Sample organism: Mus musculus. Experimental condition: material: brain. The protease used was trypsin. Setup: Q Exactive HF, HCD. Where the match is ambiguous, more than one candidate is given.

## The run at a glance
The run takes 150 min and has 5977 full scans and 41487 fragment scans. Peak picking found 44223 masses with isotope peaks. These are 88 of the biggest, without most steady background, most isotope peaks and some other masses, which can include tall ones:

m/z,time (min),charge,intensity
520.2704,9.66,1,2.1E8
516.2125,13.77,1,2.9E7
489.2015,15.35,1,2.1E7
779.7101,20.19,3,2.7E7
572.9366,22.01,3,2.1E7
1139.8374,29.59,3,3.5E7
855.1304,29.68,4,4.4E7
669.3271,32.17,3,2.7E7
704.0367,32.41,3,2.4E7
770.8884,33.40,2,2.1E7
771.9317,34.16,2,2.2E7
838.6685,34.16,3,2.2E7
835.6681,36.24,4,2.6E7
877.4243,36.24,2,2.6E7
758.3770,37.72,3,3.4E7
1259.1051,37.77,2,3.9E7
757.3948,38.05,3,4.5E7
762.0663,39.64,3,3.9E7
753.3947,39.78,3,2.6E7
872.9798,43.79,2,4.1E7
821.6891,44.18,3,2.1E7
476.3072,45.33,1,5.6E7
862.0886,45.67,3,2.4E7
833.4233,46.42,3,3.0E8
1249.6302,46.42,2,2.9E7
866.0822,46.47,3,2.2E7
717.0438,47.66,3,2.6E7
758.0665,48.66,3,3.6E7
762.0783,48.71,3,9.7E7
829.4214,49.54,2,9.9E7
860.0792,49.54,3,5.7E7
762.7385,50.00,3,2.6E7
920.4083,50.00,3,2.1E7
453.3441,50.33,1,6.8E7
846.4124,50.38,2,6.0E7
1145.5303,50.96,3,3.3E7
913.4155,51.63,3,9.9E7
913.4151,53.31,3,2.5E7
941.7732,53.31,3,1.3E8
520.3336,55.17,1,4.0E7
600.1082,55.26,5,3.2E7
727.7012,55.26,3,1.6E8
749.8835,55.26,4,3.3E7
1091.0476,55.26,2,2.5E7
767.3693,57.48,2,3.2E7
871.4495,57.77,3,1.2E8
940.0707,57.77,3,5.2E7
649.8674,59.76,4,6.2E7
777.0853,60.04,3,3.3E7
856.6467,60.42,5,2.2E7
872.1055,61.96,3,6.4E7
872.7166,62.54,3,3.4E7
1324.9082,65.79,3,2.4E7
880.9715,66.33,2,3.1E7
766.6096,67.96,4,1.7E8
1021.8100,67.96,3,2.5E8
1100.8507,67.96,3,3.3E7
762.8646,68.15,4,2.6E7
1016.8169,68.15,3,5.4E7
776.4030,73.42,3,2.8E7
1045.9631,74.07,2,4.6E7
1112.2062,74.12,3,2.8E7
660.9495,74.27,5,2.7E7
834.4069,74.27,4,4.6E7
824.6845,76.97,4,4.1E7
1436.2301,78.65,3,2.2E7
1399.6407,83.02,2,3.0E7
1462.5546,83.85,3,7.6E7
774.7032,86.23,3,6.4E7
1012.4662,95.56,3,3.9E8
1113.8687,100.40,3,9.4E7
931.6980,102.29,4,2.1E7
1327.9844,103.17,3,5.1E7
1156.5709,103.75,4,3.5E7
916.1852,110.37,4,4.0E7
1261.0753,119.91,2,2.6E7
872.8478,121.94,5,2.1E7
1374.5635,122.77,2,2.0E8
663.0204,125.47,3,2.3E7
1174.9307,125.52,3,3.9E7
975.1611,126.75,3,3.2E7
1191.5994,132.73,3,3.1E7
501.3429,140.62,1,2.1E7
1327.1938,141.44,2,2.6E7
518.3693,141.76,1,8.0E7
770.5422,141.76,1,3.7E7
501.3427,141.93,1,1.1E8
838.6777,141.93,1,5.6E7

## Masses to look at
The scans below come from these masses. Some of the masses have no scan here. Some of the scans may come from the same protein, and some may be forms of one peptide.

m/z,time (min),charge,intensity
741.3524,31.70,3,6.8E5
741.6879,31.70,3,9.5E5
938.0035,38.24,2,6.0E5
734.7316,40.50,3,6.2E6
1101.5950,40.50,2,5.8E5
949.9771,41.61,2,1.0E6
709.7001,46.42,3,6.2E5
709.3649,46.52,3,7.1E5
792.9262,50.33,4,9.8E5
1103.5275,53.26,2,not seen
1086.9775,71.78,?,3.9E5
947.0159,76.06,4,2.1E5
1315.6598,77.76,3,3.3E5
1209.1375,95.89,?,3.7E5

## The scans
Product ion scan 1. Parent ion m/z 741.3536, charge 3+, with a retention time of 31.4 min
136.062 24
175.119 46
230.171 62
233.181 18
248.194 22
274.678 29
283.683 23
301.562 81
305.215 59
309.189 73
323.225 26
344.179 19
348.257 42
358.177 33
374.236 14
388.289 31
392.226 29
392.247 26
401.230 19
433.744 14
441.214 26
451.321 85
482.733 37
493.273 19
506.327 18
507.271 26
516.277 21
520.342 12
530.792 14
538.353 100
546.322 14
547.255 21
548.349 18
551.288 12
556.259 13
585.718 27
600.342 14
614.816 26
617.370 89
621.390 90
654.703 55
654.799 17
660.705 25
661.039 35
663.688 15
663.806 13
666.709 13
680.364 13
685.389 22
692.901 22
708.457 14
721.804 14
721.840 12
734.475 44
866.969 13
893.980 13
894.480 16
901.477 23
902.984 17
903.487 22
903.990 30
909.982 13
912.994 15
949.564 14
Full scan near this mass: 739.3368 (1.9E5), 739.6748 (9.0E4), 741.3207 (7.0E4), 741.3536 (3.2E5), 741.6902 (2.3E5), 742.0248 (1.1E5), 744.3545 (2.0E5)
Peaks accounted for:
m/z 274.678: b2(2+)
m/z 305.215: whole tag
m/z 309.189: b3-H3PO4(2+)
m/z 358.177: b3(2+)
m/z 392.247: b1
m/z 441.214: b5-H3PO4(2+)
m/z 451.321: y1
m/z 520.342: y2-H2O
m/z 538.353: y2
m/z 548.349: b2
m/z 556.259: b7-H3PO4(2+)
m/z 617.370: b3-H3PO4
m/z 621.390: y3-CH4SO
m/z 663.806: b9-H3PO4(2+)
m/z 685.389: y3
m/z 734.475: y4-CH4SO
m/z 949.564: y6-CH4SO
Possible identities:
- (tmtpro)-SRS(ph)PS(ph)TESQLM(ox)SK(tmtpro) (0.45)
- (tmtpro)-SRS(ph)PSTES(ph)QLM(ox)SK(tmtpro) (0.30)
- (tmtpro)-SRS(ph)PST(ph)ESQLM(ox)SK(tmtpro) (0.25)
Too few site-determining ions to place the modification firmly.
Source protein: Beta-adducin (Add2, Q9QYB8)

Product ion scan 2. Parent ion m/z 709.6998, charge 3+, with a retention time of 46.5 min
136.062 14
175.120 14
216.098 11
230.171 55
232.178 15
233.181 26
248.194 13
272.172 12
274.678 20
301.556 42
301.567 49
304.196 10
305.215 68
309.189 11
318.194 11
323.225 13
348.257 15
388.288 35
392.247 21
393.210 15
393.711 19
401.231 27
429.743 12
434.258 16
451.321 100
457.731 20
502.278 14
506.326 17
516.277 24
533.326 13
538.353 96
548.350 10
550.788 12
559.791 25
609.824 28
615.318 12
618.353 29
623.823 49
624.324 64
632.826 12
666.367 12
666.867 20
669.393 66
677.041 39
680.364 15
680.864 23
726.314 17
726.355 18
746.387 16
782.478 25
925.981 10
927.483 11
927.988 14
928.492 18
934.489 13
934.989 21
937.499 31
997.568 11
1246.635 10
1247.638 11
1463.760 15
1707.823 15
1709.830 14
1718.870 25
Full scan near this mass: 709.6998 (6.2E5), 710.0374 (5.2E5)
Peaks accounted for:
m/z 274.678: b2(2+)
m/z 305.215: whole tag
m/z 309.189: b3-H2O(2+)
m/z 318.194: b3(2+)
m/z 392.247: b1
m/z 401.231: b5-H3PO4(2+)
m/z 451.321: y1
m/z 516.277: b7-H3PO4(2+)
m/z 538.353: y2
m/z 548.350: b2
m/z 559.791: b8-H3PO4(2+)
m/z 618.353: b3-NH3
m/z 623.823: b9-H3PO4(2+)
m/z 624.324: b9-H3PO4(2+) 13C
m/z 669.393: y3
m/z 680.364: b10-H3PO4(2+)
m/z 680.864: b10-H3PO4(2+) 13C
m/z 782.478: y4
m/z 997.568: y6
m/z 1246.635: b9-H3PO4
m/z 1247.638: b9-H3PO4 13C
Possible identities:
- (tmtpro)-SRSPS(ph)TESQLMSK(tmtpro) picked at isotope +1 (0.80)
- (tmtpro)-SRS(ph)PSTESQLMSK(tmtpro) picked at isotope +1 (0.15)
Too few site-determining ions to place the modification firmly.
Source protein: Beta-adducin (Add2, Q9QYB8)

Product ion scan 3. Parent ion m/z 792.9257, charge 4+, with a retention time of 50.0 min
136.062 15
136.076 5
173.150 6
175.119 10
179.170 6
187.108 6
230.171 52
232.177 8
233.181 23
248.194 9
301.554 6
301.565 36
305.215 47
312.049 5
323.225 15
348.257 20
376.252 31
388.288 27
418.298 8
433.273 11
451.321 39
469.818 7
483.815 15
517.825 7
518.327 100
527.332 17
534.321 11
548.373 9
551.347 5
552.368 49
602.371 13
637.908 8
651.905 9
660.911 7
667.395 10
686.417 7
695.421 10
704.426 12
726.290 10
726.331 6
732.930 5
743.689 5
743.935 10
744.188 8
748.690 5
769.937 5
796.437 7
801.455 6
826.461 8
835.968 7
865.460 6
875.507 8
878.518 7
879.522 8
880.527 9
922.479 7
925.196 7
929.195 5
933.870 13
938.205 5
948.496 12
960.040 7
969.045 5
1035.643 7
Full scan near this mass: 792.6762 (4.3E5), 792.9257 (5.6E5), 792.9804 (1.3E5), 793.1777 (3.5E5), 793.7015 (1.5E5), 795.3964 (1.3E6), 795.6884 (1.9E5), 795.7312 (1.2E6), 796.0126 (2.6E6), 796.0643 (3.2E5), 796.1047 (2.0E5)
Peaks accounted for:
m/z 187.108: internal VS
m/z 305.215: whole tag
m/z 348.257: a1
m/z 376.252: b1
m/z 433.273: b2
m/z 451.321: y1
m/z 483.815: b4(2+)
m/z 518.327: b5-H3PO4(2+)
m/z 534.321: b3
m/z 552.368: y2
m/z 602.371: b7-H3PO4(2+)
m/z 651.905: b8-H3PO4(2+)
m/z 667.395: y3
m/z 695.421: b9-H3PO4(2+)
m/z 704.426: internal SPSK(tmtpro)
m/z 796.437: y4
m/z 865.460: y5-H3PO4
m/z 969.045: y13-H3PO4(2+)
m/z 1035.643: b5-H3PO4
Possible identities:
- (tmtpro)-AGTK(tmtpro)S(ph)PAVSPSK(tmtpro)TS(ph)EDTK(tmtpro) picked at isotope +1 (0.65)
- (tmtpro)-AGTK(tmtpro)S(ph)PAVSPSK(tmtpro)T(ph)SEDTK(tmtpro) picked at isotope +1 (0.15)
- (tmtpro)-AGTK(tmtpro)S(ph)PAVSPS(ph)K(tmtpro)TSEDTK(tmtpro) picked at isotope +1 (0.15)
- (tmtpro)-AGTK(tmtpro)S(ph)PAVS(ph)PSK(tmtpro)TSEDTK(tmtpro) picked at isotope +1 (0.05)
Too few site-determining ions to place the modification firmly.
Source protein: Beta-adducin (Add2, Q9QYB8)

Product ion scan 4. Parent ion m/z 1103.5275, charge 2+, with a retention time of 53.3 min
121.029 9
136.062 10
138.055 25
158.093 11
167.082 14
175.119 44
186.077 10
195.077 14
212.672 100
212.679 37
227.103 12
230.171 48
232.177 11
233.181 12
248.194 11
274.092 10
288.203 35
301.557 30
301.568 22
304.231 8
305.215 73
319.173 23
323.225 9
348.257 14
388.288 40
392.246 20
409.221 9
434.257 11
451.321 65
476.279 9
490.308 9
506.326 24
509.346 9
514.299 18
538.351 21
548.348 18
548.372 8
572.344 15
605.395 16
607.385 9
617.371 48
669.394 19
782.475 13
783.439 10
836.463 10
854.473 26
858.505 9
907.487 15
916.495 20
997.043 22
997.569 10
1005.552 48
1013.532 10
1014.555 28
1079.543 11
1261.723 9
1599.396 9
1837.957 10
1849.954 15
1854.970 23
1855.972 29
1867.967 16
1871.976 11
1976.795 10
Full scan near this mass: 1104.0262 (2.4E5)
Peaks accounted for:
m/z 305.215: whole tag
m/z 392.246: b1
m/z 451.321: y1
m/z 538.351: y2
m/z 548.348: b2
m/z 617.371: b3-H3PO4
m/z 669.394: y3
m/z 782.475: y4
m/z 997.569: y6
Possible identities:
- (tmtpro)-SRS(ph)PS(ph)TESQLMSK(tmtpro) (0.55)
- (tmtpro)-SRS(ph)PST(ph)ESQLMSK(tmtpro) (0.40)
Too few site-determining ions to place the modification firmly.
Source protein: Beta-adducin (Add2, Q9QYB8)

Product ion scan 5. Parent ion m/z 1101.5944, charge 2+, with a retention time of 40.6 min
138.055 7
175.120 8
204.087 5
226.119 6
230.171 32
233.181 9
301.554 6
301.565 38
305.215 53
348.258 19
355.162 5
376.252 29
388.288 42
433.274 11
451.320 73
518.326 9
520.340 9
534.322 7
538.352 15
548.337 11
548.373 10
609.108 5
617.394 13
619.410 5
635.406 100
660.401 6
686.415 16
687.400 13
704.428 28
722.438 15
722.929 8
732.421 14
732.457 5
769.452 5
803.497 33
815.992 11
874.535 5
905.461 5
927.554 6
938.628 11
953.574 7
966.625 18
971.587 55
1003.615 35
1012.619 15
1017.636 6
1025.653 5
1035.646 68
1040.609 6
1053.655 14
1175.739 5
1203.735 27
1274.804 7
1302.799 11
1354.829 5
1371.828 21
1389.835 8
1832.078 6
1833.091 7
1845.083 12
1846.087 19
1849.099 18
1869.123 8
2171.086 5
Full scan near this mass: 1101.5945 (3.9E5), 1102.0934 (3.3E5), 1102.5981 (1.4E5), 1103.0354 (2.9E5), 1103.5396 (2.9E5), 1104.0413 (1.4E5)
Peaks accounted for:
m/z 305.215: whole tag
m/z 348.258: a1
m/z 376.252: b1
m/z 433.274: b2
m/z 451.320: y1
m/z 520.340: y2-H2O
m/z 534.322: b3
m/z 538.352: y2
m/z 617.394: y3-H2O
m/z 635.406: y3
m/z 704.428: y4-H3PO4
m/z 803.497: y5-H3PO4
m/z 874.535: y6-H3PO4
m/z 905.461: y11-NH3(2+)
m/z 938.628: a4
m/z 966.625: b4
m/z 971.587: y7-H3PO4
m/z 1035.646: b5-H3PO4
m/z 1203.735: b7-H3PO4
m/z 1302.799: b8-H3PO4
Possible identities:
- (tmtpro)-AGTK(tmtpro)S(ph)PAVS(ph)PSK(tmtpro) (0.98)
Source protein: Beta-adducin (Add2, Q9QYB8)

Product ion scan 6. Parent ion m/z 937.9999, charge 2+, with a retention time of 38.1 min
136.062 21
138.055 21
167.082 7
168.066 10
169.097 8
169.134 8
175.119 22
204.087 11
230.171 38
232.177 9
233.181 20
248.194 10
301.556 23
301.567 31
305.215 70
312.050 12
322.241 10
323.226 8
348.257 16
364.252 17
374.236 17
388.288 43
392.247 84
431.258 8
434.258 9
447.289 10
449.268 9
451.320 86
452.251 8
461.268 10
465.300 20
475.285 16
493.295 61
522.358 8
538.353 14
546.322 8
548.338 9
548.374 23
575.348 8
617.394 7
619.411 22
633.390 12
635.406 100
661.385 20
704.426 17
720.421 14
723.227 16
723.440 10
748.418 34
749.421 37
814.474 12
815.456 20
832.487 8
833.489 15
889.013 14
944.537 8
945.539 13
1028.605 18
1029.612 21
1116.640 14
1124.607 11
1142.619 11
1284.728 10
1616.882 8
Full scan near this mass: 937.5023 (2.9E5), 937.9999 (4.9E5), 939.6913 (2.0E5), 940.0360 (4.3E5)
Peaks accounted for:
m/z 305.215: whole tag
m/z 364.252: a1
m/z 392.247: b1
m/z 451.320: y1
m/z 452.251: internal PASPV
m/z 465.300: a2
m/z 475.285: b2-H2O
m/z 493.295: b2
m/z 538.353: y2
m/z 617.394: y3-H2O
m/z 633.390: a4
m/z 635.406: y3
m/z 661.385: b4
m/z 704.426: y4-H3PO4
m/z 720.421: a5
m/z 748.418: b5
m/z 749.421: b5 13C
m/z 832.487: y5-H3PO4
m/z 833.489: y5-H3PO4 13C
m/z 944.537: b7
m/z 945.539: b7 13C
m/z 1028.605: y7-H3PO4
m/z 1029.612: y7-H3PO4 13C
Possible identities:
- (tmtpro)-STPASPVQS(ph)PSK(tmtpro) picked at isotope +1 (0.99)
Source protein: Beta-adducin (Add2, Q9QYB8)

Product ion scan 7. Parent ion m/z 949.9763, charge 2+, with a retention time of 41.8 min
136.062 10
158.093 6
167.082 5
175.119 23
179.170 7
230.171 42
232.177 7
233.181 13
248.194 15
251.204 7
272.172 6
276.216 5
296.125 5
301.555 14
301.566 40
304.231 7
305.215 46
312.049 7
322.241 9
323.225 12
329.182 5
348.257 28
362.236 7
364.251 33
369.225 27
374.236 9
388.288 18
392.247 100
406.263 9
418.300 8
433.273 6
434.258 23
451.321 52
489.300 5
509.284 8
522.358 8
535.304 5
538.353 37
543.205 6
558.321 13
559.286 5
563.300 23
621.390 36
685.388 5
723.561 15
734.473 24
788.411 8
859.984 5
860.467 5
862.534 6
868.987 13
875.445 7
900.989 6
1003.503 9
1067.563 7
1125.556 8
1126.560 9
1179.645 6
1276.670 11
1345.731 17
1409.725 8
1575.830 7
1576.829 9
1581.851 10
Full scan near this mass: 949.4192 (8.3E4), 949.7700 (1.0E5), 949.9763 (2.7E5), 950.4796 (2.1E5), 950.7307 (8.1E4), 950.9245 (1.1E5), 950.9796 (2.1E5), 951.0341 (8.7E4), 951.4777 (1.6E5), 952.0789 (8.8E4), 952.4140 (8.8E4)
Peaks accounted for:
m/z 305.215: whole tag
m/z 329.182: internal SQL
m/z 364.251: a1
m/z 392.247: b1
m/z 451.321: y1
m/z 489.300: b2
m/z 538.353: y2
m/z 558.321: b3-H3PO4
m/z 621.390: y3-CH4SO
m/z 685.388: y3
m/z 734.473: y4-CH4SO
m/z 788.411: b5-H3PO4
m/z 862.534: y5-CH4SO
m/z 875.445: b6-H3PO4
m/z 900.989: precursor-H3PO4(2+)
m/z 1003.503: b7-H3PO4
m/z 1409.725: y10-H3PO4
Possible identities:
- (tmtpro)-SPS(ph)TESQLM(ox)SK(tmtpro) (0.70)
- (tmtpro)-SPST(ph)ESQLM(ox)SK(tmtpro) (0.15)
- (tmtpro)-SPSTES(ph)QLM(ox)SK(tmtpro) (0.10)
Too few site-determining ions to place the modification firmly.
Source protein: Beta-adducin (Add2, Q9QYB8)

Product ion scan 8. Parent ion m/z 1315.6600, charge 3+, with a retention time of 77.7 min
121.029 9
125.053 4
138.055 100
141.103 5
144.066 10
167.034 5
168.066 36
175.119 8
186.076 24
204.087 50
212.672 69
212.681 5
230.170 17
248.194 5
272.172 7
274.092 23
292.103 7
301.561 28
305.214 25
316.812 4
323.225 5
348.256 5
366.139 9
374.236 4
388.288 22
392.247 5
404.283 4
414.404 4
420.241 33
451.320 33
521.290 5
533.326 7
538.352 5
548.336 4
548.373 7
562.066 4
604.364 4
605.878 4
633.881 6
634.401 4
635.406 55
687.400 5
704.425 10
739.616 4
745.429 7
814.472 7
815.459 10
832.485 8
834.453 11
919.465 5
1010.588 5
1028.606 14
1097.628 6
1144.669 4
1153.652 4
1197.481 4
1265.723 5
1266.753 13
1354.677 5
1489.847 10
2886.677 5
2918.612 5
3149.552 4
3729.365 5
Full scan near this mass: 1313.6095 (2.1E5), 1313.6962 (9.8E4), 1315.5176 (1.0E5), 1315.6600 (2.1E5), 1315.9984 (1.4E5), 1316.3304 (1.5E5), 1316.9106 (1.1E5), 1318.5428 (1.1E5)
Peaks accounted for:
m/z 305.214: whole tag
m/z 392.247: a1
m/z 420.241: b1
m/z 451.320: y1
m/z 533.326: b2
m/z 538.352: y2
m/z 604.364: b3
m/z 633.881: b6(2+)
m/z 635.406: y3
m/z 687.400: b4-H2O
m/z 704.425: y4-H3PO4
m/z 745.429: b9-H3PO4(2+)
m/z 832.485: y5-H3PO4
m/z 834.453: b5
m/z 1028.606: y7-H3PO4
m/z 1266.753: b6
m/z 1489.847: b9-H3PO4
Possible identities:
- (tmtpro)-DIATEK(tmtpro)PGS(ph)PVK(tmtpro)ST(ph)PAS(ph)PVQS(ph)PSK(tmtpro) (0.55)
- (tmtpro)-DIATEK(tmtpro)PGS(ph)PVK(tmtpro)S(ph)TPAS(ph)PVQS(ph)PSK(tmtpro) (0.25)
- (tmtpro)-DIATEK(tmtpro)PGS(ph)PVK(tmtpro)S(ph)T(ph)PASPVQS(ph)PSK(tmtpro) (0.15)
Too few site-determining ions to place the modification firmly.
Source protein: Beta-adducin (Add2, Q9QYB8)

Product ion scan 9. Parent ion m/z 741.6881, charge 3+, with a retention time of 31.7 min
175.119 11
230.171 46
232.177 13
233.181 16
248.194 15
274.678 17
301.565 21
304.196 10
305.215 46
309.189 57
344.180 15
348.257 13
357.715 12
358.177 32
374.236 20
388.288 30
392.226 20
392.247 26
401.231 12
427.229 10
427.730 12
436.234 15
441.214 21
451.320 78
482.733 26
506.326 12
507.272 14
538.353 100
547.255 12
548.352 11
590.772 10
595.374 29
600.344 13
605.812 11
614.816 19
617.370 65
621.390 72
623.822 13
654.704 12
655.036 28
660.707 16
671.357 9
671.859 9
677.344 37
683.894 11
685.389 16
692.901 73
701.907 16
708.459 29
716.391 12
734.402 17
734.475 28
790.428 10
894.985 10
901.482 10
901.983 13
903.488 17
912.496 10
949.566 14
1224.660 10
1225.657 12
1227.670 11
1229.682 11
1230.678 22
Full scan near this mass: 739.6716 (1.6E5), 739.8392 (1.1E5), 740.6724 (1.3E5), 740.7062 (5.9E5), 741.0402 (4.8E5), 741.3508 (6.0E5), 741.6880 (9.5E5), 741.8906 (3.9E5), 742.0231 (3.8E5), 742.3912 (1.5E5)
Peaks accounted for:
m/z 274.678: b2(2+)
m/z 305.215: whole tag
m/z 309.189: b3-H3PO4(2+)
m/z 357.715: b4-H3PO4(2+)
m/z 358.177: b3(2+)
m/z 392.247: b1
m/z 441.214: b5-H3PO4(2+)
m/z 451.320: y1
m/z 538.353: y2
m/z 548.352: b2
m/z 617.370: b3-H3PO4
m/z 621.390: y3-CH4SO
m/z 685.389: y3
m/z 734.475: y4-CH4SO
m/z 949.566: y6-CH4SO
Possible identities:
- (tmtpro)-SRS(ph)PS(ph)TESQLM(ox)SK(tmtpro) picked at isotope +1 (0.30)
- (tmtpro)-SRS(ph)PSTES(ph)QLM(ox)SK(tmtpro) picked at isotope +1 (0.20)
- (tmtpro)-SRS(ph)PST(ph)ESQLM(ox)SK(tmtpro) picked at isotope +1 (0.15)
Too few site-determining ions to place the modification firmly.
Source protein: Beta-adducin (Add2, Q9QYB8), if the peptide is right

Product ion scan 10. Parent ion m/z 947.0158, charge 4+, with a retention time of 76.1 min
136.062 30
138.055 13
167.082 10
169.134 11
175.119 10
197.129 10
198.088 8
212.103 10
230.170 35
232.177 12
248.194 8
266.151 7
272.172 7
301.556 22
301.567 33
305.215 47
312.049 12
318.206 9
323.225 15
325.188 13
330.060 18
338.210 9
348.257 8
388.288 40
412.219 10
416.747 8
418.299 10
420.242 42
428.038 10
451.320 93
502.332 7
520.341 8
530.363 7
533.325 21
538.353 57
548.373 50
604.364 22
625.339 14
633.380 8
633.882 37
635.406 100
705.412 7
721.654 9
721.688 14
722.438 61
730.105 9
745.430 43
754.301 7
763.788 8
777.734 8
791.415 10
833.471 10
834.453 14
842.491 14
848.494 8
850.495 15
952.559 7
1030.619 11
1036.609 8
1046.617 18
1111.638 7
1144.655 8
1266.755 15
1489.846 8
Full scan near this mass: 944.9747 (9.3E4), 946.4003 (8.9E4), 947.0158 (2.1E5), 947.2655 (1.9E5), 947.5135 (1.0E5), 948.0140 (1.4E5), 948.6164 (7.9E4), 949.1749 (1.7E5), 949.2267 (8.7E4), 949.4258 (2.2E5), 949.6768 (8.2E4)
Peaks accounted for:
m/z 169.134: internal PV-CO
m/z 197.129: internal PV
m/z 305.215: whole tag
m/z 318.206: y3(2+)
m/z 325.188: internal PVQ
m/z 412.219: internal PVQS
m/z 416.747: y5-H2O(2+)
m/z 420.242: b1
m/z 451.320: y1
m/z 520.341: y2-H2O
m/z 530.363: internal K(tmtpro)P
m/z 533.325: b2
m/z 538.353: y2
m/z 604.364: b3
m/z 633.882: b6(2+)
m/z 635.406: y3
m/z 705.412: b4
m/z 722.438: y4
m/z 745.430: b9-H3PO4(2+)
m/z 833.471: y5-NH3
m/z 834.453: b5
m/z 850.495: y5
m/z 952.559: y13-H3PO4(2+)
m/z 1046.617: y7
m/z 1266.755: b6
m/z 1489.846: b9-H3PO4
Possible identities:
- (tmtpro)-DIATEK(tmtpro)PGS(ph)PVK(tmtpro)STPAS(ph)PVQSPSK(tmtpro) (0.55)
- (tmtpro)-DIATEK(tmtpro)PGS(ph)PVK(tmtpro)ST(ph)PASPVQSPSK(tmtpro) (0.30)
- (tmtpro)-DIATEK(tmtpro)PGS(ph)PVK(tmtpro)S(ph)TPASPVQSPSK(tmtpro) (0.10)
Too few site-determining ions to place the modification firmly.
Source protein: Beta-adducin (Add2, Q9QYB8)

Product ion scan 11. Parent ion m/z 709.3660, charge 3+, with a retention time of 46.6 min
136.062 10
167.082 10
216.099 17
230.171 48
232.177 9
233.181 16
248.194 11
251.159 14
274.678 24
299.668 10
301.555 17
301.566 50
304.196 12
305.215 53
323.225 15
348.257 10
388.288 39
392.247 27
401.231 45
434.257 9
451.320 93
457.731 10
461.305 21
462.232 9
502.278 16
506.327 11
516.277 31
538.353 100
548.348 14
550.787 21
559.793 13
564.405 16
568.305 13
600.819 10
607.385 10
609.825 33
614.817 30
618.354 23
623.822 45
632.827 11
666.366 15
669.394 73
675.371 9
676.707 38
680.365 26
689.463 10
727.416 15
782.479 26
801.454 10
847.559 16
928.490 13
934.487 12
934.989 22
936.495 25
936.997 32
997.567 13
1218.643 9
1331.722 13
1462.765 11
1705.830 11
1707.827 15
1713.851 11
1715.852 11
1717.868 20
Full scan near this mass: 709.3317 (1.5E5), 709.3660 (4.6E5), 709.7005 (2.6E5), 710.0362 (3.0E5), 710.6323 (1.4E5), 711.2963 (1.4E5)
Peaks accounted for:
m/z 216.099: internal SQ
m/z 274.678: b2(2+)
m/z 305.215: whole tag
m/z 392.247: b1
m/z 401.231: b5-H3PO4(2+)
m/z 451.320: y1
m/z 516.277: b7-H3PO4(2+)
m/z 538.353: y2
m/z 548.348: b2
m/z 559.793: b8-H3PO4(2+)
m/z 607.385: a3
m/z 618.354: b3-NH3
m/z 623.822: b9-H3PO4(2+)
m/z 669.394: y3
m/z 676.707: precursor-H3PO4(3+)
m/z 680.365: b10-H3PO4(2+)
m/z 782.479: y4
m/z 801.454: b5-H3PO4
m/z 997.567: y6
Possible identities:
- (tmtpro)-SRSPS(ph)TESQLMSK(tmtpro) (0.95)
Source protein: Beta-adducin (Add2, Q9QYB8)

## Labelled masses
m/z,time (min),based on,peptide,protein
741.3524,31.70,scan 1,(tmtpro)-SRS(ph)PS(ph)TESQLM(ox)SK(tmtpro) (site uncertain),Add2
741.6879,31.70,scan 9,(tmtpro)-SRS(ph)PS(ph)TESQLM(ox)SK(tmtpro) picked at isotope +1 (only a guess),"Add2, if the peptide is right"
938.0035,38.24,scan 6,(tmtpro)-STPASPVQS(ph)PSK(tmtpro) picked at isotope +1,Add2
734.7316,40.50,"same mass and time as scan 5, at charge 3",(tmtpro)-AGTK(tmtpro)S(ph)PAVS(ph)PSK(tmtpro),Add2
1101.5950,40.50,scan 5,(tmtpro)-AGTK(tmtpro)S(ph)PAVS(ph)PSK(tmtpro),Add2
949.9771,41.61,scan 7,(tmtpro)-SPS(ph)TESQLM(ox)SK(tmtpro) (site uncertain),Add2
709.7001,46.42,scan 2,(tmtpro)-SRSPS(ph)TESQLMSK(tmtpro) picked at isotope +1 (site uncertain),Add2
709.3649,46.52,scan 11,(tmtpro)-SRSPS(ph)TESQLMSK(tmtpro),Add2
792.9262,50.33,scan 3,(tmtpro)-AGTK(tmtpro)S(ph)PAVSPSK(tmtpro)TS(ph)EDTK(tmtpro) picked at isotope +1 (site uncertain),Add2
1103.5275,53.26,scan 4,(tmtpro)-SRS(ph)PS(ph)TESQLMSK(tmtpro) (site uncertain),Add2
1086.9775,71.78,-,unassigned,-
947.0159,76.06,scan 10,(tmtpro)-DIATEK(tmtpro)PGS(ph)PVK(tmtpro)STPAS(ph)PVQSPSK(tmtpro) (site uncertain),Add2
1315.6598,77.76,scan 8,(tmtpro)-DIATEK(tmtpro)PGS(ph)PVK(tmtpro)ST(ph)PAS(ph)PVQS(ph)PSK(tmtpro) (site uncertain),Add2
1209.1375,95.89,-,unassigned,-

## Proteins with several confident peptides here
- Scans 1, 2, 3, 4, 5, 6, 7, 8, 10 and 11: 6 peptides of Beta-adducin (Add2, Q9QYB8). These scans cover residues 528-540 and 586-627 of its 725 residues. Scan 9 may belong here too.